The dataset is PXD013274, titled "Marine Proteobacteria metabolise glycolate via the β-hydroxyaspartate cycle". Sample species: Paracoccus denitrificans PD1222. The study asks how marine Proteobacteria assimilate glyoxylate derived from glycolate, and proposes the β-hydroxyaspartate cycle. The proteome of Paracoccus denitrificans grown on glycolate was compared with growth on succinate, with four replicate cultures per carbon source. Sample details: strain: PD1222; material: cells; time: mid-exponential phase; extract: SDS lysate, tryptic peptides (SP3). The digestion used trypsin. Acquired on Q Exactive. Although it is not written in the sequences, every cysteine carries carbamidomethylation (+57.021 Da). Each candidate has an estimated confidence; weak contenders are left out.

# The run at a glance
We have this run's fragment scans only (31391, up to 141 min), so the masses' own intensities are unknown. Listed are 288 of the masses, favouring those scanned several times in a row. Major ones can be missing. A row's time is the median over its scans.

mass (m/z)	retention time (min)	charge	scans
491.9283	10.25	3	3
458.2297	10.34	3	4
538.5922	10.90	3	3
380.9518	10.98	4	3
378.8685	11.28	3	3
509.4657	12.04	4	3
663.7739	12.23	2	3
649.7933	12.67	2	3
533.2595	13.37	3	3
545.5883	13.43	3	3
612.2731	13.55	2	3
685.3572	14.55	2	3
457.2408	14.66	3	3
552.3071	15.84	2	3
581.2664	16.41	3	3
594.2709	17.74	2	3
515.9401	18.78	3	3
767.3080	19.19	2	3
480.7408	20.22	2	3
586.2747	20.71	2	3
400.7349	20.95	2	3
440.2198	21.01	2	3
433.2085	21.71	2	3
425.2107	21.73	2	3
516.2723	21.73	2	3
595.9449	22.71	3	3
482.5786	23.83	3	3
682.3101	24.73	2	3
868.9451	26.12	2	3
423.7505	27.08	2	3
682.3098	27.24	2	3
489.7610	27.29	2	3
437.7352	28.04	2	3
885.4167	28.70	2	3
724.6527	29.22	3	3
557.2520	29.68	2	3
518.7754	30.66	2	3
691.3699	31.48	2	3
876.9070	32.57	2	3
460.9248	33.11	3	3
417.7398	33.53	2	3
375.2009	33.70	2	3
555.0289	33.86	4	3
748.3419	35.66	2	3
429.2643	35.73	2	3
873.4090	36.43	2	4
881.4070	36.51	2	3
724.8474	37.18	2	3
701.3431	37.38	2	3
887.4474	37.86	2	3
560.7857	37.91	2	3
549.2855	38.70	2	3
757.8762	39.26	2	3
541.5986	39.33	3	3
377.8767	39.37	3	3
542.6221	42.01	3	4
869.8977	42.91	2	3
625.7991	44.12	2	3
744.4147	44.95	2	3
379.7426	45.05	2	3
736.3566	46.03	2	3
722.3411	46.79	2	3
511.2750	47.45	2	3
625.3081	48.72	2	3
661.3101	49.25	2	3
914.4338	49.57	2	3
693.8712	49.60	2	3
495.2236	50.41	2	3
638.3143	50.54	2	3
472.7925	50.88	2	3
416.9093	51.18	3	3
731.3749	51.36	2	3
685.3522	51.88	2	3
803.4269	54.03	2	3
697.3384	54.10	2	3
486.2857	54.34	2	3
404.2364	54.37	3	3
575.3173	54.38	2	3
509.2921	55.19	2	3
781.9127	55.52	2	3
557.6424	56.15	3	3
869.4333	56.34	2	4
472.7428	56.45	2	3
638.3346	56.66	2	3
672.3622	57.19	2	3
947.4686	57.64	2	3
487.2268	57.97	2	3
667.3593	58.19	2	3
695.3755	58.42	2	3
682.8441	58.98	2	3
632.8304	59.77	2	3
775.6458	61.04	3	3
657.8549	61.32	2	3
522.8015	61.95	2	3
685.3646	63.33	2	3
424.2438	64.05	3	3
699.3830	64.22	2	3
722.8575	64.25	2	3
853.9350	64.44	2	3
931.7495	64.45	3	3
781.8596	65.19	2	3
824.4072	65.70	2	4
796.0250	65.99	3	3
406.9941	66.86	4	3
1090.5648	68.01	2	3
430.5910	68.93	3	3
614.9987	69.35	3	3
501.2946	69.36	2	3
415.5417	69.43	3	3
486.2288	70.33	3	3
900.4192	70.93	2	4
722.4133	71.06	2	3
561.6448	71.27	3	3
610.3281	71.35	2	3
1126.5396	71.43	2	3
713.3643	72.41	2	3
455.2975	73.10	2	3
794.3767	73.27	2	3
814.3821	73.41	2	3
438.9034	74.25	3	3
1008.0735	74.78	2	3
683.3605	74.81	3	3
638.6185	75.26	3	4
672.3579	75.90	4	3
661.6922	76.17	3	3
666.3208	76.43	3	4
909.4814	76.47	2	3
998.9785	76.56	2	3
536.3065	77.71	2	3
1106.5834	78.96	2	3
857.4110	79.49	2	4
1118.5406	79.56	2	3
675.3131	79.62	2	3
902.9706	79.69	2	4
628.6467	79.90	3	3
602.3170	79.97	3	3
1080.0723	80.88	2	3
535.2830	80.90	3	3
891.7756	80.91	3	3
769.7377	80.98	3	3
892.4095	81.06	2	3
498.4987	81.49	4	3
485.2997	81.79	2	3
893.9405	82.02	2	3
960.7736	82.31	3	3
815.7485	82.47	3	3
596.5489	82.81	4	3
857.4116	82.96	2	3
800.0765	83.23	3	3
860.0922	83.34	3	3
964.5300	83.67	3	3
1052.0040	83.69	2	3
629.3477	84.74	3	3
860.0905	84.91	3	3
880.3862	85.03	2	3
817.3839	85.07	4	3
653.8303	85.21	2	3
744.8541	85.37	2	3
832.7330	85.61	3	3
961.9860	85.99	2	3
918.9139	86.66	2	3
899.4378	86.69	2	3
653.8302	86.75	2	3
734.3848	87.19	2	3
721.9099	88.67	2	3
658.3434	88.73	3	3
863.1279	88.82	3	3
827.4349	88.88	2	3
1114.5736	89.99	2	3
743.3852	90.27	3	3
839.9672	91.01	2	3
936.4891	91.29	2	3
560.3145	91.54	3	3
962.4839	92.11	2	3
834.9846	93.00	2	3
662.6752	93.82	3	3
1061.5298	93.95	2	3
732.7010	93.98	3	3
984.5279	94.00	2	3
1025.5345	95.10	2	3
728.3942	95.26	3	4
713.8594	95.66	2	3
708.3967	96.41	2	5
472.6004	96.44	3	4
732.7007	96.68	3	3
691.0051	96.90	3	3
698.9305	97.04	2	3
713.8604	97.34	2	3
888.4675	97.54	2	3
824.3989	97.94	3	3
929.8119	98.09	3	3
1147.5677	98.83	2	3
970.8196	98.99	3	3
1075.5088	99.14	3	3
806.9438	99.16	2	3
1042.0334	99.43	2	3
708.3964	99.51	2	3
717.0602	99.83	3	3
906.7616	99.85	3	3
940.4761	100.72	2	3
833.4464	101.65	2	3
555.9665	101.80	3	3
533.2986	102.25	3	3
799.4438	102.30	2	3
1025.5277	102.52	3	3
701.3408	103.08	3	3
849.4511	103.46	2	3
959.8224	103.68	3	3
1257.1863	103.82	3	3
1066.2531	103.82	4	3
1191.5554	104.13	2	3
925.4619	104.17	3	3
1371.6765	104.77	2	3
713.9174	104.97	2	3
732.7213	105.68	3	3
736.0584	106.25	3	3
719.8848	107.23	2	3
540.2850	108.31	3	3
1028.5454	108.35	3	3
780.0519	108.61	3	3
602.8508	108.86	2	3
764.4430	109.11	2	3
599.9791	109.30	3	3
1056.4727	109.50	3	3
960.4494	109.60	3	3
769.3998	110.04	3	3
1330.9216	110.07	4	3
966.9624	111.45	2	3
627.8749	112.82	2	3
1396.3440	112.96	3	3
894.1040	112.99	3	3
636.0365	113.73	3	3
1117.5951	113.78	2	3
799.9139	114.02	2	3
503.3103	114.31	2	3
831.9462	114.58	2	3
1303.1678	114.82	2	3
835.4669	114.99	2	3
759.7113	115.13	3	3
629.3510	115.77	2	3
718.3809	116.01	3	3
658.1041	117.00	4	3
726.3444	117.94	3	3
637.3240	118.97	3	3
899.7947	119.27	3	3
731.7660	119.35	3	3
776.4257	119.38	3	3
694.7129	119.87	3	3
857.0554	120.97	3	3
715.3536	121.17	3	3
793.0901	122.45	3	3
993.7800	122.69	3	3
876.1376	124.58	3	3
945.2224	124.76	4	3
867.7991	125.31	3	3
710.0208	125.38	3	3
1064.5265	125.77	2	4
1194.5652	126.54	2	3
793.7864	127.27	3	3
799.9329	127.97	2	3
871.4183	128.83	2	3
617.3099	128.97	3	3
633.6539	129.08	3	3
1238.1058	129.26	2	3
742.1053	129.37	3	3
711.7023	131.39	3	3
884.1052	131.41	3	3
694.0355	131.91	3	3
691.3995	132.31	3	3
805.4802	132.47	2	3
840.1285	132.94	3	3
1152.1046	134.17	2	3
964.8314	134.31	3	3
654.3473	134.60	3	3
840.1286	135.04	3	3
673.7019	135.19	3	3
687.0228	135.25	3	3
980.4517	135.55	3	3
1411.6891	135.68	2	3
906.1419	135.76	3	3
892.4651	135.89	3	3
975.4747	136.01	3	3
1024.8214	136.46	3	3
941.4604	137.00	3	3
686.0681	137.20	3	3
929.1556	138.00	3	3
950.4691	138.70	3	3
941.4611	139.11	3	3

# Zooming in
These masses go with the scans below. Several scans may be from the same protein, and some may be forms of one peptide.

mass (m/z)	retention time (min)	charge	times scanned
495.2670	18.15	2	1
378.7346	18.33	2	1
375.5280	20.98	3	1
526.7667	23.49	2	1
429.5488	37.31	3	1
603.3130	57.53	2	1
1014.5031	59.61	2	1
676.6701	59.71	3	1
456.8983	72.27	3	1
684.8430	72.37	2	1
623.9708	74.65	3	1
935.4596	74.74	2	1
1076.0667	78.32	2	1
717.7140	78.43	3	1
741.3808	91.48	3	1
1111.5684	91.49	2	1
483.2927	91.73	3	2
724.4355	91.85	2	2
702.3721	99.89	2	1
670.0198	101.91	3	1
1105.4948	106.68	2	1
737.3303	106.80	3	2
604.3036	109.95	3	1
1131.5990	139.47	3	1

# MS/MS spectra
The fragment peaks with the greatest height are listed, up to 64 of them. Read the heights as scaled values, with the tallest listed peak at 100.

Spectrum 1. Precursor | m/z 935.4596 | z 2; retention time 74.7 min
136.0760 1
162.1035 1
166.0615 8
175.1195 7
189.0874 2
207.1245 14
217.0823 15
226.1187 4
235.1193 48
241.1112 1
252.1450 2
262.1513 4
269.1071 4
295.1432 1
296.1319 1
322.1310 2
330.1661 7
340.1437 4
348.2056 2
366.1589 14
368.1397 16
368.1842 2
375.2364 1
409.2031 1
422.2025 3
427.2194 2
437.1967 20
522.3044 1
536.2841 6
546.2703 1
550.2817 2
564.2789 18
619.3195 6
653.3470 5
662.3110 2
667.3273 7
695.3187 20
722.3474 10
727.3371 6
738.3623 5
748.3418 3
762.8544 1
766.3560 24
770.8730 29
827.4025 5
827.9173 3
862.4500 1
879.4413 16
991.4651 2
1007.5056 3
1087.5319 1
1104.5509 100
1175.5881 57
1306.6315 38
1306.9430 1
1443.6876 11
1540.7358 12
Sequence: SELPHMAPQPEMFISR - good, 90%
Ions assigned: 1104.5509 [y9] | 1175.5881 [y10] | 235.1193 [PH internal] | 1306.6315 [y11] | 770.8730 [y13++] | 766.3560 [b7] | 437.1967 [PHMA internal] | 695.3187 [b6] | 564.2789 [b5] | 879.4413 [y7] | 217.0823 [b2] | 207.1245 [PH-CO internal] | 366.1589 [PHM internal] | 1540.7358 [y13] | 1443.6876 [y12] | 722.3474 [y12++] | 175.1195 [y1] | 330.1661 [b3] | 667.3273 [a6] | 536.2841 [a5] | 653.3470 [y5] | 738.3623 [a7] | 226.1187 [PQ internal] | 269.1071 [HM internal] | 262.1513 [y2] | 340.1437 [HMA internal] | 748.3418 [b13++] | 1007.5056 [y8] | 427.2194 [b4] | 348.2056 [LPH internal] | 991.4651 [b9] | 189.0874 [a2] | 662.3110 [PHMAPQ internal] | 1087.5319 [y9-NH3] | 546.2703 [b5-H2O] | 375.2364 [y3] | 522.3044 [y4] | 241.1112 [HM-CO internal]

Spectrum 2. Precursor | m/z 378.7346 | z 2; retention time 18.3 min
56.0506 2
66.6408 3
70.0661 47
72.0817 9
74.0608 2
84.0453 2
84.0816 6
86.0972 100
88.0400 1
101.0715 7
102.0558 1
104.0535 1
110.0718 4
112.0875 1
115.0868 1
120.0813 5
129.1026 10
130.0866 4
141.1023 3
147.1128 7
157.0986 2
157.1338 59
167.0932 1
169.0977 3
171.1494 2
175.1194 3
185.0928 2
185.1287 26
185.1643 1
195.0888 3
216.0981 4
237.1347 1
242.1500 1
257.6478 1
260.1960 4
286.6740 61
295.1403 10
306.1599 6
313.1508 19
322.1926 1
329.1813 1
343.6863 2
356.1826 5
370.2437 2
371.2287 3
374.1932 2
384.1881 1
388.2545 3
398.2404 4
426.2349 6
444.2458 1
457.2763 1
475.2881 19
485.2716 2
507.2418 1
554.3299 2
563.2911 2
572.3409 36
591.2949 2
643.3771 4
Sequence: LAPSQIK - firm, 99%
Ions assigned: 86.0972 [L/I immonium] | 286.6740 [y5++] | 157.1338 [a2] | 70.0661 [P immonium] | 572.3409 [y5] | 185.1287 [b2] | 313.1508 [PSQ internal] | 475.2881 [y4] | 295.1403 [PSQ-H2O internal] | 129.1026 [y1-H2O] | 147.1128 [y1] | 101.0715 [Q immonium] | 426.2349 [PSQI internal] | 84.0816 [K-NH3 immonium] | 643.3771 [y6] | 130.0866 [y1-NH3] | 260.1960 [y2] | 216.0981 [SQ internal] | 141.1023 [AP-CO internal] | 371.2287 [y3-NH3] | 388.2545 [y3] | 169.0977 [AP internal] | 554.3299 [y5-H2O] | 370.2437 [y3-H2O] | 185.0928 [PS internal] | 157.0986 [PS-CO internal] | 84.0453 [Q-NH3 immonium] | 329.1813 [SQI internal] | 384.1881 [APSQ internal] | 457.2763 [y4-H2O] | 242.1500 [QI internal] | 322.1926 [y6++]

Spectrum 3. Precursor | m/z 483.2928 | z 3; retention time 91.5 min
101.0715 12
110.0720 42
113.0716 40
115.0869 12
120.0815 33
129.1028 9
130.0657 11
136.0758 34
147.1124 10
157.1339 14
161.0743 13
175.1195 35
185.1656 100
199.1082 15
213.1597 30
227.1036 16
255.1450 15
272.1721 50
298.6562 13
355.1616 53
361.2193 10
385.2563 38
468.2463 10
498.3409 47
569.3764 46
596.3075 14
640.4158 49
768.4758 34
Sequence: LVPEQLQAALLPR - firm, 99%
Ions assigned: 185.1656 [a2] | 355.1616 [PEQ internal] | 272.1721 [y2] | 640.4158 [y6] | 498.3409 [y4] | 569.3764 [y5] | 385.2563 [y3] | 175.1195 [y1] | 768.4758 [y7] | 213.1597 [b2] | 227.1036 [PE internal] | 255.1450 [y2-NH3] | 199.1082 [PE-CO internal] | 596.3075 [PEQLQ internal] | 101.0715 [Q immonium] | 468.2463 [PEQL internal]

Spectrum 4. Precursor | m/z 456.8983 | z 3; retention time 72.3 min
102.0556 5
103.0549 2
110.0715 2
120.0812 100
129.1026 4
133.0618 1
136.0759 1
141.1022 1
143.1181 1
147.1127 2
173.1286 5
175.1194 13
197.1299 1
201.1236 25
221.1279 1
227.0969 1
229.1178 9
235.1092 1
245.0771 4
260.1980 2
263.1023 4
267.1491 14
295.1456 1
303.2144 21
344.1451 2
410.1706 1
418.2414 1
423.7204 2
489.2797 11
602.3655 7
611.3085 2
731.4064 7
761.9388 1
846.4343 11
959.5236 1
Sequence: FFDIDEIADKR - firm, 99%
Ions assigned: 120.0812 [F immonium] | 201.1236 [DI-CO internal] | 303.2144 [y2] | 267.1491 [a2] | 175.1194 [y1] | 846.4343 [y7] | 489.2797 [y4] | 229.1178 [DI internal] | 731.4064 [y6] | 602.3655 [y5] | 102.0556 [E immonium] | 245.0771 [DE internal] | 263.1023 [FD internal] | 423.7204 [y7++] | 344.1451 [DID internal] | 611.3085 [y10++] | 410.1706 [b3] | 959.5236 [y8] | 418.2414 [y3] | 235.1092 [FD-CO internal] | 295.1456 [b2]

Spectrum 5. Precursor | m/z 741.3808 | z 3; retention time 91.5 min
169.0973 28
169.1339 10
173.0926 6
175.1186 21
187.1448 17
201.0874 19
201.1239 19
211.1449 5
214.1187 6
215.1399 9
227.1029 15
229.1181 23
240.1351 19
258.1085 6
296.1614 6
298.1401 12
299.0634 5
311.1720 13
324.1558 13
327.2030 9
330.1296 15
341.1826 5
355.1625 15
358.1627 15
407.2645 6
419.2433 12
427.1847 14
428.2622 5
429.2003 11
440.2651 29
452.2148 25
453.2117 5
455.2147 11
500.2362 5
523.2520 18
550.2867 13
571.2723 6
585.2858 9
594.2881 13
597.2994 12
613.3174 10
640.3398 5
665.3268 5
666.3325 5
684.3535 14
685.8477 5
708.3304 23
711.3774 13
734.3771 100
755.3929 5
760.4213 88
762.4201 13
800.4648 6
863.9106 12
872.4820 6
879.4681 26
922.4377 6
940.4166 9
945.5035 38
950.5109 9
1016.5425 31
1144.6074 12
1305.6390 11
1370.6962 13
Sequence: VEEALAAAPPEQAGQPLMMLR - firm, 99%
Ions assigned: 734.3771 [y13++] | 760.4213 [y6] | 945.5035 [y8] | 1016.5425 [y9] | 169.0973 [AP internal] | 452.2148 [PPEQ internal] | 229.1181 [b2] | 175.1186 [y1] | 240.1351 [AAP internal] | 201.0874 [EA internal] | 201.1239 [a2] | 523.2520 [PPEQA internal] | 330.1296 [EEA internal] | 358.1627 [b3] | 227.1029 [PE internal] | 355.1625 [PEQ internal] | 684.3535 [b7] | 324.1558 [PPE internal] | 1370.6962 [y12] | 311.1720 [AAAP internal] | 550.2867 [y4] | 1144.6074 [y10] | 419.2433 [y3] | 429.2003 [b4] | 613.3174 [b6] | 327.2030 [ALAA internal] | 214.1187 [AAA internal] | 258.1085 [EQ internal] | 173.0926 [EA-CO internal] | 666.3325 [b7-H2O] | 755.3929 [b8] | 211.1449 [PL internal] | 685.8477 [y12++]

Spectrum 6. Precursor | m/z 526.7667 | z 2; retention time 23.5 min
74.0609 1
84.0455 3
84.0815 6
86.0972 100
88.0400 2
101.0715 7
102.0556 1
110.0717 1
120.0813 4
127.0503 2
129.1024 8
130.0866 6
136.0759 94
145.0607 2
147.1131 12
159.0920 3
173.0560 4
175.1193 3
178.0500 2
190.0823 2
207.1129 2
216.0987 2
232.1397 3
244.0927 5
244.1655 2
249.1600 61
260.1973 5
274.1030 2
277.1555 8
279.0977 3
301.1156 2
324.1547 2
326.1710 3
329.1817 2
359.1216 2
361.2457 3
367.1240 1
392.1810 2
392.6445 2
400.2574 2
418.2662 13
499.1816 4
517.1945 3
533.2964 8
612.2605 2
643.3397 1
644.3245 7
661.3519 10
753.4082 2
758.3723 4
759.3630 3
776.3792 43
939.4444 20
Sequence: LYDQDGTLK - firm, 99%
Ions assigned: 86.0972 [L/I immonium] | 136.0759 [Y immonium] | 249.1600 [a2] | 776.3792 [y7] | 939.4444 [y8] | 418.2662 [y4] | 147.1131 [y1] | 661.3519 [y6] | 129.1024 [y1-H2O] | 277.1555 [b2] | 533.2964 [y5] | 101.0715 [Q immonium] | 644.3245 [y6-NH3] | 130.0866 [y1-NH3] | 84.0815 [K-NH3 immonium] | 260.1973 [y2] | 244.0927 [DQ internal] | 758.3723 [y7-H2O] | 173.0560 [DG internal] | 84.0455 [Q-NH3 immonium] | 279.0977 [YD internal] | 361.2457 [y3] | 400.2574 [y4-H2O] | 88.0400 [D immonium] | 274.1030 [DGT internal] | 216.0987 [DQ-CO internal] | 359.1216 [DQD internal] | 392.1810 [b3] | 301.1156 [QDG internal] | 145.0607 [DG-CO internal] | 74.0609 [T immonium] | 643.3397 [y6-H2O]

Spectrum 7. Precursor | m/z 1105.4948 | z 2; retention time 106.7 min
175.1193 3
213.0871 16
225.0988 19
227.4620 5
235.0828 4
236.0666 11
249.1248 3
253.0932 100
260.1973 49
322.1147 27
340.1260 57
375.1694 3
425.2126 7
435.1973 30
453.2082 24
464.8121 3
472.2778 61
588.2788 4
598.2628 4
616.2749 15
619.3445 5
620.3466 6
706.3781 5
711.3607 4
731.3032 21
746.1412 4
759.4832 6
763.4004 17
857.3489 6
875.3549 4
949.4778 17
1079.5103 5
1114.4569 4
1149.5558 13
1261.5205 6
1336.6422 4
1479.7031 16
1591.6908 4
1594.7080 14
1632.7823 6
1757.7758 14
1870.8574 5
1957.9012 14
Sequence: DHSLYDGSWAEWGSFPDLK - firm, 99%
Ions assigned: 253.0932 [b2] | 472.2778 [y4] | 340.1260 [b3] | 260.1973 [y2] | 435.1973 [b4-H2O] | 322.1147 [b3-H2O] | 453.2082 [b4] | 731.3032 [b6] | 225.0988 [a2] | 763.4004 [y7] | 949.4778 [y8] | 213.0871 [PD internal] | 1479.7031 [y13] | 616.2749 [b5] | 1757.7758 [y15] | 1594.7080 [y14] | 1957.9012 [y17] | 1149.5558 [y10] | 425.2126 [a4] | 1261.5205 [b11] | 857.3489 [b8-H2O] | 1870.8574 [y16] | 706.3781 [y6] | 619.3445 [y5] | 588.2788 [a5] | 235.0828 [b2-H2O] | 1114.4569 [b10-H2O] | 598.2628 [b5-H2O] | 875.3549 [b8]

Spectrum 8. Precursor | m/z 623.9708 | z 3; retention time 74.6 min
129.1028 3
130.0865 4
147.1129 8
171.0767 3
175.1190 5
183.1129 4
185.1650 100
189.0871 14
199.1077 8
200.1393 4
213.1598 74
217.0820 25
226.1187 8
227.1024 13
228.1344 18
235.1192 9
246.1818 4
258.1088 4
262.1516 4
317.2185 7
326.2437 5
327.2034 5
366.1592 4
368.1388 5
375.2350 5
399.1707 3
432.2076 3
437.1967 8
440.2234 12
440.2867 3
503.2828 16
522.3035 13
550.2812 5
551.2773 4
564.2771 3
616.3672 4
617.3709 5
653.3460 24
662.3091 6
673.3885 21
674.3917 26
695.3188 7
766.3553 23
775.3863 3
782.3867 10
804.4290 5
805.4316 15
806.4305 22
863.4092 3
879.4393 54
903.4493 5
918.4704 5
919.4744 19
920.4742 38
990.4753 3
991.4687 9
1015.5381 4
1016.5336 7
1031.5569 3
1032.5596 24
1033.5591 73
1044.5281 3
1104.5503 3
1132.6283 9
The same neutral mass as scan 1, in a different charge state and at about the same time. Recurring here: scan 1's b9, y1, y2, y3, y4, y5, y7 and y9.
Sequence: SELPHMAPQPEMFISR - firm, 99%
Ions assigned: 879.4393 [y7] | 217.0820 [b2] | 653.3460 [y5] | 766.3553 [b7] | 189.0871 [a2] | 522.3035 [y4] | 440.2234 [y7++] | 782.3867 [y6] | 991.4687 [b9] | 437.1967 [PHMA internal] | 695.3188 [b6] | 662.3091 [PHMAPQ internal] | 175.1190 [y1] | 375.2350 [y3] | 366.1592 [PHM internal] | 262.1516 [y2] | 564.2771 [b5] | 990.4753 [y8-NH3] | 863.4092 [b8] | 432.2076 [b8++] | 1104.5503 [y9]

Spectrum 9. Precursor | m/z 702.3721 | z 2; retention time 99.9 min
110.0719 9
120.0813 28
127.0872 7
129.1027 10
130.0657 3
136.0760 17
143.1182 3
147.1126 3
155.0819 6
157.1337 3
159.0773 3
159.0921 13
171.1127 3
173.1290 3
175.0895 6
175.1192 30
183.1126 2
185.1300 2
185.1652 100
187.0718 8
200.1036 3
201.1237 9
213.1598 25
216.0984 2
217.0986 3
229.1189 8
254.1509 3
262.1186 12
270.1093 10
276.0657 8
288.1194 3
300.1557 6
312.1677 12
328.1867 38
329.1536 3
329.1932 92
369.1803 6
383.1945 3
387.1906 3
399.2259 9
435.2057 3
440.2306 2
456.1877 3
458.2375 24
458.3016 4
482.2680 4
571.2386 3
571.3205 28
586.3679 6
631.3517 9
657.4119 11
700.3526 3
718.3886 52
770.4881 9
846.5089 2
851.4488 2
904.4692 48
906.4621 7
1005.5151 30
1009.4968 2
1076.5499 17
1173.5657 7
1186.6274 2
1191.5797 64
Sequence: VIDATWFLEPGR - firm, 99%
Ions assigned: 185.1652 [a2] | 329.1932 [y3] | 1191.5797 [y10] | 718.3886 [y6] | 904.4692 [y7] | 328.1867 [b3] | 1005.5151 [y8] | 175.1192 [y1] | 120.0813 [F immonium] | 571.3205 [y5] | 213.1598 [b2] | 458.2375 [y4] | 1076.5499 [y9] | 159.0921 [W immonium] | 312.1677 [y3-NH3] | 270.1093 [DAT-H2O internal] | 201.1237 [ID-CO internal] | 399.2259 [b4] | 187.0718 [DA internal] | 229.1189 [ID internal] | 127.0872 [PG-CO internal] | 1173.5657 [y10-H2O] | 155.0819 [PG internal] | 300.1557 [IDA internal] | 288.1194 [DAT internal] | 159.0773 [DA-CO internal] | 435.2057 [TWF internal]

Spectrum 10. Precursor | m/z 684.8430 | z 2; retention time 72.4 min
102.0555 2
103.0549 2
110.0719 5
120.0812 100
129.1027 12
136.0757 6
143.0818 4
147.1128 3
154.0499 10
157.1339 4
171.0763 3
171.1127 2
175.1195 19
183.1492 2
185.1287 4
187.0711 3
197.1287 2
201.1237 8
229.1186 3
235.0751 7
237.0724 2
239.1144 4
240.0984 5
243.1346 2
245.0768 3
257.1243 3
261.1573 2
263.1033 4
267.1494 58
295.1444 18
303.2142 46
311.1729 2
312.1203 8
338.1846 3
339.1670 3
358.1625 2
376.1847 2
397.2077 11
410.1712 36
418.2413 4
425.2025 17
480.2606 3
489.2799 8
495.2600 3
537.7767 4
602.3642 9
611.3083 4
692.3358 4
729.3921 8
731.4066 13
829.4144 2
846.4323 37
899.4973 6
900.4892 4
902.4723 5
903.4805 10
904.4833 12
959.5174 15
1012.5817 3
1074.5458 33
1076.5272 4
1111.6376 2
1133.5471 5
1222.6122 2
The same neutral mass as scan 4, in a different charge state and at about the same time. Recurring here: that scan's y2, y3, y4, y5, y6, y7, y8 and y10++.
Sequence: FFDIDEIADKR - firm, 99%
Ions assigned: 120.0812 [F immonium] | 267.1494 [a2] | 303.2142 [y2] | 846.4323 [y7] | 410.1712 [b3] | 1074.5458 [y9] | 175.1195 [y1] | 295.1444 [b2] | 959.5174 [y8] | 731.4066 [y6] | 602.3642 [y5] | 201.1237 [DI-CO internal] | 489.2799 [y4] | 263.1033 [FD internal] | 611.3083 [y10++] | 157.1339 [IA-CO internal] | 537.7767 [y9++] | 185.1287 [IA internal] | 418.2413 [y3] | 229.1186 [DI internal] | 187.0711 [AD internal] | 480.2606 [y8++] | 245.0768 [DE internal] | 102.0555 [E immonium] | 243.1346 [EI internal] | 829.4144 [y7-NH3] | 376.1847 [FDI internal] | 358.1625 [IDE internal]

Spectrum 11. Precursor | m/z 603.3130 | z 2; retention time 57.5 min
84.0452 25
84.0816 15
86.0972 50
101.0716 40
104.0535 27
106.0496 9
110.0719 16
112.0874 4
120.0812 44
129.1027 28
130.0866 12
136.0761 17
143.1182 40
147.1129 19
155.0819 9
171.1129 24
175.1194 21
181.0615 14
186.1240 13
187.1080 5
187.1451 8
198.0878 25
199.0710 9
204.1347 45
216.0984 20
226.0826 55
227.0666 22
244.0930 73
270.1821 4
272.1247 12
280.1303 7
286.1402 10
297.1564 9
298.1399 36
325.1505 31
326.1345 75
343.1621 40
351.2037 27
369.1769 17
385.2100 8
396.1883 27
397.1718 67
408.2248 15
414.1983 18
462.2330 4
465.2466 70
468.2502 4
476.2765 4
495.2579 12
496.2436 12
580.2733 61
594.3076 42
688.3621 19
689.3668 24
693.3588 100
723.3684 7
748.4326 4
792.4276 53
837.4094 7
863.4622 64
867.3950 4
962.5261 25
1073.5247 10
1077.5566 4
Sequence: QDVAVLDGGFGK - firm, 99%
Ions assigned: 693.3588 [y7] | 326.1345 [b3-NH3] | 244.0930 [b2] | 465.2466 [y5] | 397.1718 [b4-NH3] | 863.4622 [y9] | 580.2733 [y6] | 226.0826 [b2-H2O] | 792.4276 [y8] | 86.0972 [L/I immonium] | 204.1347 [y2] | 120.0812 [F immonium] | 594.3076 [p-H2O++] | 343.1621 [b3] | 143.1182 [VA-CO internal] | 101.0716 [a1] | 325.1505 [b3-H2O] | 129.1027 [y1-H2O] | 396.1883 [b4-H2O] | 351.2037 [y3] | 84.0452 [Q-NH3 immonium] | 962.5261 [y10] | 171.1129 [VA internal] | 227.0666 [b2-NH3] | 216.0984 [a2] | 147.1129 [y1] | 414.1983 [b4] | 408.2248 [y4] | 84.0816 [K-NH3 immonium] | 186.1240 [y2-H2O] | 495.2579 [b5-H2O] | 496.2436 [b5-NH3] | 130.0866 [y1-NH3] | 286.1402 [DVA internal] | 385.2100 [DVAV internal] | 723.3684 [b7-H2O] | 837.4094 [b9-H2O] | 187.1080 [y2-NH3] | 1077.5566 [y11] | 270.1821 [VAV internal]

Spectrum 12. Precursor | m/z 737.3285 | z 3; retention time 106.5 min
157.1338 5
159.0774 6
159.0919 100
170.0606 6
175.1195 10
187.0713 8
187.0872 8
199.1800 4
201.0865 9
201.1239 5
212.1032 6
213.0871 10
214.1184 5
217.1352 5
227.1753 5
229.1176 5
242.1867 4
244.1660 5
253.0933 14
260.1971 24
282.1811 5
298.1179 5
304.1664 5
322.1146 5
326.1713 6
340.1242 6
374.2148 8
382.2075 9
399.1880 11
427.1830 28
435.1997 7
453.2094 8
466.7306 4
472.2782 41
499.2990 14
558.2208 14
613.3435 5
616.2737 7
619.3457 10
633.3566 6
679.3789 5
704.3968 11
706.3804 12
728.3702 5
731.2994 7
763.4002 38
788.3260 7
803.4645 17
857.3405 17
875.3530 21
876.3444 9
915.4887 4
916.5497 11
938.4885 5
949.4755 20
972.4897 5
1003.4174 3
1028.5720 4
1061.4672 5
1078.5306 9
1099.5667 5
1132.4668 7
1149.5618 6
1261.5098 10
Same neutral mass as scan 7, in a different charge state and at about the same time. Shared peaks include that scan's b11, y2, y4, y5, y6, y7, y8 and y10.
Sequence: DHSLYDGSWAEWGSFPDLK - good, 90%
Ions assigned: 159.0919 [W immonium] | 472.2782 [y4] | 763.4002 [y7] | 260.1971 [y2] | 875.3530 [b8] | 949.4755 [y8] | 857.3405 [b8-H2O] | 253.0933 [b2] | 706.3804 [y6] | 1261.5098 [b11] | 619.3457 [y5] | 213.0871 [PD internal] | 201.0865 [AE internal] | 1078.5306 [y9] | 382.2075 [y7++] | 453.2094 [b4] | 731.2994 [b6] | 1132.4668 [b10] | 788.3260 [b7] | 435.1997 [b4-H2O] | 616.2737 [b5] | 1149.5618 [y10] | 340.1242 [b3] | 326.1713 [PDL internal] | 201.1239 [SL internal] | 322.1146 [b3-H2O] | 229.1176 [DL internal] | 242.1867 [y2-H2O] | 466.7306 [y8-NH3++]

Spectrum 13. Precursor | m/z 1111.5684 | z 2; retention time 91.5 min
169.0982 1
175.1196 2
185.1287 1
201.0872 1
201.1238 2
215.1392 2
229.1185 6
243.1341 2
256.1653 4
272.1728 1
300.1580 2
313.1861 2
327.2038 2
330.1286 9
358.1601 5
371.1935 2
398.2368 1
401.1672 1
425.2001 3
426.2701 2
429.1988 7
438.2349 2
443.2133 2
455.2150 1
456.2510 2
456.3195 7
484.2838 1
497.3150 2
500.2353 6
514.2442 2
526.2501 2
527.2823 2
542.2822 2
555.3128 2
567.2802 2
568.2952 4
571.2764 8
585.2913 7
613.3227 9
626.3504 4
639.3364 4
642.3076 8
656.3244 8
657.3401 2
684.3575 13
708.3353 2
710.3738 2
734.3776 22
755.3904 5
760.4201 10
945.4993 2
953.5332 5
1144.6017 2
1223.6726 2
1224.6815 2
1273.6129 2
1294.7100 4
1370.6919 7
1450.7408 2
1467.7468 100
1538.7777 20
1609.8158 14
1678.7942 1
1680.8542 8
The same neutral mass as scan 5, at another charge and at about the same time. Recurring here: that scan's b7, b8, y1, y6, y8, y10, y12 and y13++.
Sequence: VEEALAAAPPEQAGQPLMMLR - firm, 99%
Ions assigned: 1467.7468 [y13] | 734.3776 [y13++] | 1538.7777 [y14] | 1609.8158 [y15] | 684.3575 [b7] | 760.4201 [y6] | 330.1286 [EEA internal] | 613.3227 [b6] | 1680.8542 [y16] | 1370.6919 [y12] | 429.1988 [b4] | 229.1185 [b2] | 755.3904 [b8] | 358.1601 [b3] | 256.1653 [ALA internal] | 542.2822 [b5] | 327.2038 [ALAA internal] | 175.1196 [y1] | 1144.6017 [y10] | 443.2133 [EEAL internal] | 201.1238 [a2] | 945.4993 [y8] | 201.0872 [EA internal] | 169.0982 [AP internal] | 185.1287 [AL internal]

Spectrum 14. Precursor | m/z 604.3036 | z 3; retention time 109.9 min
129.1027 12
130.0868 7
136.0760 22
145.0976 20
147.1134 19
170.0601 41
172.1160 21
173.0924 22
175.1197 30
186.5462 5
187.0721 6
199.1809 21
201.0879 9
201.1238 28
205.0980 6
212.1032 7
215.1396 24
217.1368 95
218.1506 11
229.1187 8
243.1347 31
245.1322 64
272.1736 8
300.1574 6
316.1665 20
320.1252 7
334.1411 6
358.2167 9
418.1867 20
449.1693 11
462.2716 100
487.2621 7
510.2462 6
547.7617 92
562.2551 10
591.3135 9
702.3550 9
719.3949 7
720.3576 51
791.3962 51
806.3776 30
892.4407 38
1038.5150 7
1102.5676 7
Sequence: MLIEGFDLTAEEPFAK - firm, 99%
Ions assigned: 462.2716 [y4] | 217.1368 [a2] | 245.1322 [b2] | 720.3576 [y6] | 791.3962 [y7] | 892.4407 [y8] | 243.1347 [IE internal] | 806.3776 [b7] | 201.1238 [y2-NH3] | 215.1396 [LT internal] | 173.0924 [TA internal] | 316.1665 [PFA internal] | 145.0976 [TA-CO internal] | 147.1134 [y1] | 129.1027 [y1-H2O] | 449.1693 [EGFD internal] | 218.1506 [y2] | 358.2167 [b3] | 201.0879 [AE internal] | 591.3135 [y5] | 229.1187 [DL internal] | 320.1252 [GFD internal] | 130.0868 [y1-NH3] | 487.2621 [b4] | 187.0721 [EG internal] | 334.1411 [EGF internal] | 205.0980 [GF internal] | 300.1574 [IEG internal]

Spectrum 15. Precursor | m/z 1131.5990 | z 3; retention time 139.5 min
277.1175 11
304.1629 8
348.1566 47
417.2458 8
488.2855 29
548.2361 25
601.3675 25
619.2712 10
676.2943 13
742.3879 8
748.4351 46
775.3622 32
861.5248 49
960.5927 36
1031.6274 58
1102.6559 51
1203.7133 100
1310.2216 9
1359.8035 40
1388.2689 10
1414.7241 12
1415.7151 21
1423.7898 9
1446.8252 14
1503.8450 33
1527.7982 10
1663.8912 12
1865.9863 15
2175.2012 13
Sequence: AEFEAAGVDLSKPVITTCGSGVTAAVLFLALER - firm, 99%
Ions assigned: 1203.7133 [y11] | 1031.6274 [y9] | 1102.6559 [y10] | 861.5248 [y7] | 348.1566 [b3] | 748.4351 [y6] | 1359.8035 [y13] | 960.5927 [y8] | 1503.8450 [y15] | 775.3622 [b8] | 488.2855 [y4] | 601.3675 [y5] | 548.2361 [b5] | 1865.9863 [y18] | 1446.8252 [y14] | 2175.2012 [y21] | 676.2943 [b7] | 1414.7241 [b14] | 1663.8912 [y16] | 277.1175 [EF internal] | 619.2712 [b6] | 1527.7982 [b15] | 304.1629 [y2] | 417.2458 [y3]

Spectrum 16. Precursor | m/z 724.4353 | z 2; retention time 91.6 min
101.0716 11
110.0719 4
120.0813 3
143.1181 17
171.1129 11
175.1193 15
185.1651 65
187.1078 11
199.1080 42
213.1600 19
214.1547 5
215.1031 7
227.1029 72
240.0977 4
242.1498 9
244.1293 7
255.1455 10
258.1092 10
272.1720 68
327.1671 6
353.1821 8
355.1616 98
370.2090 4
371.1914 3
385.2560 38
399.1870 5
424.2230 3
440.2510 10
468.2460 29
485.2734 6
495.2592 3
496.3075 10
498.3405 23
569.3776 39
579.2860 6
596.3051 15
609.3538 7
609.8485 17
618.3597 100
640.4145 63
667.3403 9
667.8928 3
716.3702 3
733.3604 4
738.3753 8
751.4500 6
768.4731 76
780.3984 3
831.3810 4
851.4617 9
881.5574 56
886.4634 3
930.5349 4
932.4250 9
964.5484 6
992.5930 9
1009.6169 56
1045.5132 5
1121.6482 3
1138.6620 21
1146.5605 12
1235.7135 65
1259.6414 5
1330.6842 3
Same neutral mass as scan 3, in a different charge state and at about the same time. The peaks in common include scan 3's b2, y1, y2, y3, y4, y5, y6 and y7.
Sequence: LVPEQLQAALLPR - firm, 99%
Ions assigned: 618.3597 [y11++] | 355.1616 [PEQ internal] | 768.4731 [y7] | 227.1029 [PE internal] | 272.1720 [y2] | 185.1651 [a2] | 1235.7135 [y11] | 640.4145 [y6] | 881.5574 [y8] | 1009.6169 [y9] | 199.1080 [PE-CO internal] | 569.3776 [y5] | 385.2560 [y3] | 468.2460 [PEQL internal] | 498.3405 [y4] | 1138.6620 [y10] | 213.1600 [b2] | 609.8485 [y11-NH3++] | 175.1193 [y1] | 596.3051 [PEQLQ internal] | 101.0716 [Q immonium] | 258.1092 [EQ internal] | 255.1455 [y2-NH3] | 992.5930 [y9-NH3] | 667.3403 [PEQLQA internal] | 242.1498 [QL internal] | 353.1821 [EQL-H2O internal] | 609.3538 [y11-H2O++] | 751.4500 [y7-NH3] | 214.1547 [QL-CO internal] | 240.0977 [EQ-H2O internal] | 370.2090 [QLQ internal] | 371.1914 [EQL internal] | 667.8928 [y12++]

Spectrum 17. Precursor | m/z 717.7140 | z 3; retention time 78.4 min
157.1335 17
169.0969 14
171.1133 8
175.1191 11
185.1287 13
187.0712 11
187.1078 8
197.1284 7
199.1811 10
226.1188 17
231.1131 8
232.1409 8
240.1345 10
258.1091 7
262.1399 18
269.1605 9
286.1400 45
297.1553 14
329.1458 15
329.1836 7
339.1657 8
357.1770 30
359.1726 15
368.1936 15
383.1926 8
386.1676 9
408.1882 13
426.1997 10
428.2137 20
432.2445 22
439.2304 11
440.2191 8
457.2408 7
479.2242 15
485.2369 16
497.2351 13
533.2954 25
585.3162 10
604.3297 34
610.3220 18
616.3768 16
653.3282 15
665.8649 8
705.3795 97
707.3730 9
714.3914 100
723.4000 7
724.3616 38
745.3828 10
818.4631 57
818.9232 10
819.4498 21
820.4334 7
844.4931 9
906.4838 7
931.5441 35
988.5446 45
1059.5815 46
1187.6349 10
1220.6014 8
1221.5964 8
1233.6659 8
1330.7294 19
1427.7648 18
Sequence: ADVAAGPAAPPSGSALITATGLDK - firm, 99%
Ions assigned: 714.3914 [y15++] | 705.3795 [y7] | 818.4631 [y8] | 286.1400 [b3] | 724.3616 [b9] | 931.5441 [y9] | 604.3297 [y6] | 357.1770 [b4] | 533.2954 [y5] | 432.2445 [y4] | 428.2137 [b5] | 1330.7294 [y14] | 262.1399 [y2] | 1427.7648 [y15] | 226.1188 [AGP internal] | 157.1335 [AL-CO internal] | 485.2369 [b6] | 653.3282 [b8] | 329.1458 [PSGS internal] | 169.0969 [PA internal] | 297.1553 [AAGP internal] | 185.1287 [AL internal] | 497.2351 [PPSGSA internal] | 187.0712 [b2] | 240.1345 [PAA internal] | 426.1997 [PPSGS internal] | 1221.5964 [b15 M+1] | 1220.6014 [b15] | 665.8649 [y14++] | 339.1657 [b4-H2O] | 1233.6659 [y13] | 171.1133 [VA internal] | 457.2408 [a6] | 329.1836 [a4]

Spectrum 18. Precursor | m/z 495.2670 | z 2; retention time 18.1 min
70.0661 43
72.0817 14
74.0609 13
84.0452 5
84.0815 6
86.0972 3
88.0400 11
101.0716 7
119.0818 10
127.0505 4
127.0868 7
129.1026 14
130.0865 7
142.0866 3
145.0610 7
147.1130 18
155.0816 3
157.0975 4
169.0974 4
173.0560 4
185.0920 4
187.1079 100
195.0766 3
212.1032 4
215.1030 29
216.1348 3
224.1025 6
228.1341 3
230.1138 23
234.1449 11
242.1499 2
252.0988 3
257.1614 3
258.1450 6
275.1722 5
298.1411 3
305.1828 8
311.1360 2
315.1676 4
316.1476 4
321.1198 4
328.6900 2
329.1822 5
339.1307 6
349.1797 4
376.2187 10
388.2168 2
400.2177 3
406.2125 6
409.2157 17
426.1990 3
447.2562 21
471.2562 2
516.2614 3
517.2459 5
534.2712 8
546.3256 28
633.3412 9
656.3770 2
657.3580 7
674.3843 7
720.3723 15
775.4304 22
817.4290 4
Sequence: DVTQVAAASK - firm, 99%
Ions assigned: 187.1079 [a2] | 215.1030 [b2] | 546.3256 [y6] | 230.1138 [TQ internal] | 775.4304 [y8] | 447.2562 [y5] | 147.1130 [y1] | 129.1026 [y1-H2O] | 72.0817 [V immonium] | 74.0609 [T immonium] | 234.1449 [y2] | 88.0400 [a1] | 376.2187 [y4] | 305.1828 [y3] | 130.0865 [y1-NH3] | 657.3580 [y7-NH3] | 674.3843 [y7] | 101.0716 [Q immonium] | 84.0815 [K-NH3 immonium] | 329.1822 [y7-NH3++] | 84.0452 [Q-NH3 immonium] | 212.1032 [TQ-H2O internal] | 316.1476 [b3] | 228.1341 [QV internal] | 298.1411 [b3-H2O] | 426.1990 [b4-H2O] | 400.2177 [TQVA internal] | 216.1348 [y2-H2O] | 328.6900 [y7-H2O++] | 242.1499 [VAA internal] | 656.3770 [y7-H2O] | 388.2168 [y8++]
Further peaks fit a co-eluting peptide: DGPSVQMQK/2 at m/z 495.24, with 173.0560 [b2] | 275.1722 [y2] | 406.2125 [y3] | 534.2712 [y4] | 633.3412 [y5] | 720.3723 [y6] | 817.4290 [y7]

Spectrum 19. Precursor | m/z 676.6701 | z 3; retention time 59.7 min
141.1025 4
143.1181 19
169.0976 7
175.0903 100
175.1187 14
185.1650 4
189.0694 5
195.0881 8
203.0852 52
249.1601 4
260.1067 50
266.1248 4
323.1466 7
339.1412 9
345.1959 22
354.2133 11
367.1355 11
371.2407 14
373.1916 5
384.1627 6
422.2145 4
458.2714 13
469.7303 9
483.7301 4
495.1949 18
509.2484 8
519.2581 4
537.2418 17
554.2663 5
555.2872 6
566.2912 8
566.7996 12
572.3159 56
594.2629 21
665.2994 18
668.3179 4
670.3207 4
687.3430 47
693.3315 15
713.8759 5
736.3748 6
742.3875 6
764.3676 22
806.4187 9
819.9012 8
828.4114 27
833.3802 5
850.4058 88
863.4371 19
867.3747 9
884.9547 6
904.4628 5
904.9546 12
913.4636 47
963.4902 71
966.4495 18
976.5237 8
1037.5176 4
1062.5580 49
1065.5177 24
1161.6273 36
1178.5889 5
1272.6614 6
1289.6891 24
Sequence: AMGIGDGHQVVIYDNSPVR - firm, 99%
Ions assigned: 175.0903 [a2] | 850.4058 [y7] | 963.4902 [y8] | 572.3159 [y5] | 203.0852 [b2] | 260.1067 [b3] | 1062.5580 [y9] | 687.3430 [y6] | 913.4636 [y17++] | 1161.6273 [y10] | 828.4114 [y15++] | 1289.6891 [y11] | 1065.5177 [b11] | 345.1959 [a4] | 966.4495 [b10] | 371.2407 [y3] | 175.1187 [y1] | 458.2714 [y4] | 904.9546 [y17-NH3++] | 367.1355 [GDGH internal] | 354.2133 [y3-NH3] | 867.3747 [b9] | 819.9012 [y15-NH3++] | 195.0881 [GH internal] | 323.1466 [GHQ internal] | 884.9547 [y16++] | 1272.6614 [y11-NH3] | 742.3875 [y13++] | 555.2872 [y5-NH3] | 713.8759 [y12++] | 373.1916 [b4] | 833.3802 [y7-NH3] | 189.0694 [MG internal] | 904.4628 [y17-H2O++] | 483.7301 [b10++] | 266.1248 [HQ internal] | 670.3207 [y6-NH3] | 422.2145 [GHQV internal] | 1037.5176 [a11]

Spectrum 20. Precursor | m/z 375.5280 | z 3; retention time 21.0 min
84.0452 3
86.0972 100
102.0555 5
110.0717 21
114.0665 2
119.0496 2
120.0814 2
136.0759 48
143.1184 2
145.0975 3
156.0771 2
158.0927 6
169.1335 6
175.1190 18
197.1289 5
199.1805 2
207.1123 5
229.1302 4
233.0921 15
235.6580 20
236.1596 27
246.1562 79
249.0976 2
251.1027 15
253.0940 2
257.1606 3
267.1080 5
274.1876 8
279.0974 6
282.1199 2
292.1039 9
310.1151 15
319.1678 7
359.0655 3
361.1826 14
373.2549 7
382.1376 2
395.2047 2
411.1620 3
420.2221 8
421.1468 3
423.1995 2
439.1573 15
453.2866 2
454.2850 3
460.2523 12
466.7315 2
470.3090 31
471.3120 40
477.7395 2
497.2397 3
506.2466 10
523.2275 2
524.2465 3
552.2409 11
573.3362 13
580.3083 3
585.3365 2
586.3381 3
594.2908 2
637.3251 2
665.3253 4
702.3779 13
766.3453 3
Sequence: LGDHEIVDAR - firm, 99%
Ions assigned: 86.0972 [L/I immonium] | 246.1562 [y2] | 110.0717 [H immonium] | 175.1190 [y1] | 439.1573 [GDHE internal] | 310.1151 [GDH internal] | 361.1826 [y3] | 573.3362 [y5] | 702.3779 [y6] | 460.2523 [y4] | 552.2409 [b5] | 506.2466 [y9++] | 420.2221 [y7++] | 158.0927 [y1-NH3] | 267.1080 [HE internal] | 102.0555 [E immonium] | 665.3253 [b6] | 229.1302 [y2-NH3] | 497.2397 [y9-H2O++] | 524.2465 [a5] | 84.0452 [E-H2O immonium] | 253.0940 [DH internal] | 423.1995 [b4] | 382.1376 [DHE internal] | 466.7315 [b9-H2O++] | 395.2047 [a4] | 249.0976 [HE-H2O internal] | 143.1184 [a2] | 477.7395 [y8++]

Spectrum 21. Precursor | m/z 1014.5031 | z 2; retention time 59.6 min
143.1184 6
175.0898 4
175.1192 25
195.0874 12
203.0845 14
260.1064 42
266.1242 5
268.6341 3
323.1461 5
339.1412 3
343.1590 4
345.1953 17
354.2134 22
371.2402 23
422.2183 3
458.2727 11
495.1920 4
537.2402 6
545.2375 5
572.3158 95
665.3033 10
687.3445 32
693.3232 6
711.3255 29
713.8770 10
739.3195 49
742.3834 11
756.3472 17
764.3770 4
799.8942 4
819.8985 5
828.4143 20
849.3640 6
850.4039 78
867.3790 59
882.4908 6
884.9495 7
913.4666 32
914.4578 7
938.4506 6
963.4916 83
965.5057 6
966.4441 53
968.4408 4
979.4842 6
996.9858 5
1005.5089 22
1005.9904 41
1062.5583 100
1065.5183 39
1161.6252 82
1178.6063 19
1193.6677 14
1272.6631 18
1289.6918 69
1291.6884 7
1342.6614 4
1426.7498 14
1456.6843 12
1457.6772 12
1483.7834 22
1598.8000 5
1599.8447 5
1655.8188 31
Same neutral mass as scan 19, in a different charge state and at about the same time. Recurring here: scan 19's y9, y10, y11, y12++, y13++, y15++, y16++ and y17++.
Sequence: AMGIGDGHQVVIYDNSPVR - firm, 99%
Ions assigned: 1062.5583 [y9] | 572.3158 [y5] | 963.4916 [y8] | 1161.6252 [y10] | 850.4039 [y7] | 1289.6918 [y11] | 867.3790 [b9] | 966.4441 [b10] | 739.3195 [b8] | 260.1064 [b3] | 1005.9904 [p-NH3++] | 1065.5183 [b11] | 913.4666 [y17++] | 687.3445 [y6] | 1655.8188 [y15] | 711.3255 [a8] | 175.1192 [y1] | 371.2402 [y3] | 1483.7834 [y13] | 354.2134 [y3-NH3] | 1005.5089 [p-H2O++] | 828.4143 [y15++] | 1178.6063 [b12] | 1272.6631 [y11-NH3] | 203.0845 [b2] | 1426.7498 [y12] | 195.0874 [GH internal] | 1457.6772 [b14 M+1] | 1456.6843 [b14] | 458.2727 [y4] | 742.3834 [y13++] | 713.8770 [y12++] | 884.9495 [y16++] | 849.3640 [b9-H2O] | 938.4506 [a10] | 1598.8000 [y14] | 266.1242 [HQ internal] | 323.1461 [GHQ internal] | 545.2375 [b6] | 819.8985 [y15-NH3++] | 175.0898 [a2] | 799.8942 [y14++] | 343.1590 [GIGD internal] | 422.2183 [GHQV internal]

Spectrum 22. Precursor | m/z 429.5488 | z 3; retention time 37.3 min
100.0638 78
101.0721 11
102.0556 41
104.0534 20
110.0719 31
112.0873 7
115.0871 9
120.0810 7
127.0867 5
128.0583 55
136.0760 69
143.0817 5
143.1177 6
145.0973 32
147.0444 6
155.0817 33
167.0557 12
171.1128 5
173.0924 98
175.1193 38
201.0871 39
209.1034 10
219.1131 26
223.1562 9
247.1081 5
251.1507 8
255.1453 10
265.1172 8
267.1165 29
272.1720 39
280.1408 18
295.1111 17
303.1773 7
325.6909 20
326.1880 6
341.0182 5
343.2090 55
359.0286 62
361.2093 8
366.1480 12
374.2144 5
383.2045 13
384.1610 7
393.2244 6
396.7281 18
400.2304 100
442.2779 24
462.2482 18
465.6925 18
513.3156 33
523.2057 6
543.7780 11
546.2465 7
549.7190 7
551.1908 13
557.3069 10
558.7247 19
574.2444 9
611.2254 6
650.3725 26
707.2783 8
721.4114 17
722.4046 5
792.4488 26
Sequence: AEYMAAHIPGAR - firm, 99%
Ions assigned: 400.2304 [y4] | 173.0924 [a2] | 136.0760 [Y immonium] | 102.0556 [E immonium] | 201.0871 [b2] | 175.1193 [y1] | 513.3156 [y5] | 155.0817 [PG internal] | 110.0719 [H immonium] | 267.1165 [YM-CO internal] | 650.3725 [y6] | 792.4488 [y8] | 104.0534 [M immonium] | 325.6909 [y6++] | 280.1408 [AAH internal] | 396.7281 [y8++] | 462.2482 [y9++] | 295.1111 [YM internal] | 721.4114 [y7] | 383.2045 [y4-NH3] | 366.1480 [YMA internal] | 543.7780 [y10++] | 209.1034 [AH internal] | 223.1562 [HI-CO internal] | 115.0871 [AA-CO internal] | 361.2093 [y7++] | 251.1507 [HI internal] | 112.0873 [R-NH3 immonium] | 303.1773 [y3] | 393.2244 [AAHI internal] | 127.0867 [PG-CO internal] | 143.0817 [AA internal]

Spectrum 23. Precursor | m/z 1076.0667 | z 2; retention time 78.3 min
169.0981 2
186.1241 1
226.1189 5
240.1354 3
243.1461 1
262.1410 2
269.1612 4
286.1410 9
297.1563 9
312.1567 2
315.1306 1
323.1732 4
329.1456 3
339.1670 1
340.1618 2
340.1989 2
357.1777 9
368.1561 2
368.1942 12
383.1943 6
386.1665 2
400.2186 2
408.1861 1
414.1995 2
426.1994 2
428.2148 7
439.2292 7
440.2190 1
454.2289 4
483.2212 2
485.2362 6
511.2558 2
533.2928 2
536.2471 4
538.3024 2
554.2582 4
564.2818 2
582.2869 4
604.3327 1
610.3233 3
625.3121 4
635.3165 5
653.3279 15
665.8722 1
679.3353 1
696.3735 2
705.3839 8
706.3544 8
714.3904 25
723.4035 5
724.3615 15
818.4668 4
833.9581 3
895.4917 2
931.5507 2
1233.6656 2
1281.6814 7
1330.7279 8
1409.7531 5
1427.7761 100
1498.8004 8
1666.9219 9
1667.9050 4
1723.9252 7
The same neutral mass as scan 17, at another charge and at about the same time. The peaks in common include that scan's y7, y8, y9, y13, y14, y14++, y15 and y15++.
Sequence: ADVAAGPAAPPSGSALITATGLDK - firm, 99%
Ions assigned: 1427.7761 [y15] | 714.3904 [y15++] | 724.3615 [b9] | 653.3279 [b8] | 1666.9219 [y18] | 357.1777 [b4] | 297.1563 [AAGP internal] | 286.1410 [b3] | 1498.8004 [y16] | 706.3544 [b9-H2O] | 1330.7279 [y14] | 705.3839 [y7] | 428.2148 [b5] | 1723.9252 [y19] | 485.2362 [b6] | 226.1189 [AGP internal] | 635.3165 [b8-H2O] | 1409.7531 [y15-H2O] | 582.2869 [b7] | 818.4668 [y8] | 833.9581 [y18++] | 240.1354 [PAA internal] | 329.1456 [PSGS internal] | 1233.6656 [y13] | 533.2928 [y5] | 169.0981 [PA internal] | 696.3735 [a9] | 931.5507 [y9] | 262.1410 [y2] | 426.1994 [PPSGS internal] | 400.2186 [a5] | 564.2818 [b7-H2O] | 604.3327 [y6] | 665.8722 [y14++] | 339.1670 [b4-H2O]

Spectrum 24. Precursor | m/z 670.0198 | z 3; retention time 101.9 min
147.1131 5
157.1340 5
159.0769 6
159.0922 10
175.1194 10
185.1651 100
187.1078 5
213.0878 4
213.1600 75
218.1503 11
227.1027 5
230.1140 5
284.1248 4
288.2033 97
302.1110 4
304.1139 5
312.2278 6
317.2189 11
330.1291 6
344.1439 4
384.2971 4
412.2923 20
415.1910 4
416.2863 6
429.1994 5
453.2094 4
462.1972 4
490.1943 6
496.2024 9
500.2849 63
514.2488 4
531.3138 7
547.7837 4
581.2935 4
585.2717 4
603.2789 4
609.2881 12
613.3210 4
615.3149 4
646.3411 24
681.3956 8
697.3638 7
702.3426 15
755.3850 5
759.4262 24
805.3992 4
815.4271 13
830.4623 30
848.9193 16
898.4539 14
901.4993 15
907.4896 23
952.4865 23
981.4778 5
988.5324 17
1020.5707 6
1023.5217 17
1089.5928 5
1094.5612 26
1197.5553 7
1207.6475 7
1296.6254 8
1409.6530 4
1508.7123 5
Sequence: VLVSTDWLAAHLSDPDLR - firm, 99%
Ions assigned: 185.1651 [a2] | 288.2033 [y2] | 213.1600 [b2] | 500.2849 [y4] | 1094.5612 [y10] | 952.4865 [y8] | 1023.5217 [y9] | 848.9193 [y15++] | 702.3426 [y6] | 898.4539 [y16++] | 815.4271 [y7] | 159.0922 [W immonium] | 175.1194 [y1] | 1207.6475 [y11] | 490.1943 [STDW internal] | 312.2278 [b3] | 187.1078 [VS internal] | 304.1139 [STD internal] | 213.0878 [DP internal] | 805.3992 [y14++] | 453.2094 [HLSD internal] | 547.7837 [y10++] | 615.3149 [y5]
Further peaks fit a co-eluting peptide: KLGLPDGPELSAAIDDVVAK/3 at m/z 670.04, with 147.1131 [y1] | 218.1503 [y2] | 317.2189 [y3] | 412.2923 [b4] | 416.2863 [y4] | 531.3138 [y5] | 646.3411 [y6] | 681.3956 [b7] | 759.4262 [y7] | 830.4623 [y8] | 901.4993 [y9] | 907.4896 [b9] | 988.5324 [y10] | 1020.5707 [b10]

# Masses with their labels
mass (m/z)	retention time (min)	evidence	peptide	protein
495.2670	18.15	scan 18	DVTQVAAASK	3-mercaptopyruvate sulfurtransferase (A1AZP9)
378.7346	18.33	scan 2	LAPSQIK	DUF2125 domain-containing protein (A1BAP1)
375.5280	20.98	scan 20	LGDHEIVDAR	3-mercaptopyruvate sulfurtransferase (A1AZP9)
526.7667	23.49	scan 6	LYDQDGTLK	3-mercaptopyruvate sulfurtransferase (A1AZP9)
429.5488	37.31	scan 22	AEYMAAHIPGAR	3-mercaptopyruvate sulfurtransferase (A1AZP9)
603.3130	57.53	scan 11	QDVAVLDGGFGK	3-mercaptopyruvate sulfurtransferase (A1AZP9)
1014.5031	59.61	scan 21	AMGIGDGHQVVIYDNSPVR	3-mercaptopyruvate sulfurtransferase (A1AZP9)
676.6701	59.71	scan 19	AMGIGDGHQVVIYDNSPVR	3-mercaptopyruvate sulfurtransferase (A1AZP9)
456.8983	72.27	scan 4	FFDIDEIADKR	3-mercaptopyruvate sulfurtransferase (A1AZP9)
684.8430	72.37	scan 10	FFDIDEIADKR	3-mercaptopyruvate sulfurtransferase (A1AZP9)
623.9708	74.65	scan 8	SELPHMAPQPEMFISR	3-mercaptopyruvate sulfurtransferase (A1AZP9)
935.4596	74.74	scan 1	SELPHMAPQPEMFISR	3-mercaptopyruvate sulfurtransferase (A1AZP9)
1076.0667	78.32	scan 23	ADVAAGPAAPPSGSALITATGLDK	DUF2125 domain-containing protein (A1BAP1)
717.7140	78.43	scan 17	ADVAAGPAAPPSGSALITATGLDK	DUF2125 domain-containing protein (A1BAP1)
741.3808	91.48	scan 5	VEEALAAAPPEQAGQPLMMLR	DUF2125 domain-containing protein (A1BAP1)
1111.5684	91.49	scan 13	VEEALAAAPPEQAGQPLMMLR	DUF2125 domain-containing protein (A1BAP1)
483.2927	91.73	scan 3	LVPEQLQAALLPR	DUF2125 domain-containing protein (A1BAP1)
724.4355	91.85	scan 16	LVPEQLQAALLPR	DUF2125 domain-containing protein (A1BAP1)
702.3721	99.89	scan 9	VIDATWFLEPGR	3-mercaptopyruvate sulfurtransferase (A1AZP9)
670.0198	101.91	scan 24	VLVSTDWLAAHLSDPDLR	3-mercaptopyruvate sulfurtransferase (A1AZP9)
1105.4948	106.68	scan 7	DHSLYDGSWAEWGSFPDLK	3-mercaptopyruvate sulfurtransferase (A1AZP9)
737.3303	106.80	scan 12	DHSLYDGSWAEWGSFPDLK	3-mercaptopyruvate sulfurtransferase (A1AZP9)
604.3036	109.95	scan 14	MLIEGFDLTAEEPFAK	DUF2125 domain-containing protein (A1BAP1)
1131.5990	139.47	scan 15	AEFEAAGVDLSKPVITTCGSGVTAAVLFLALER	3-mercaptopyruvate sulfurtransferase (A1AZP9)

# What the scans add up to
- Scans 1, 4, 6, 7, 8, 9, 10, 11, 12, 15, 18, 19, 20, 21, 22 and 24: 12 peptides of 3-mercaptopyruvate sulfurtransferase (Pden_0631, A1AZP9). These scans cover residues 10-39, 43-81, 84-102, 117-128, 159-178, 210-218, 225-257 and 262-280 of its 286 residues.
- Scans 2, 3, 5, 13, 14, 16, 17 and 23: 5 peptides of DUF2125 domain-containing protein (Pden_4521, A1BAP1). These scans cover residues 364-392, 399-405 and 415-459 of its 500 residues.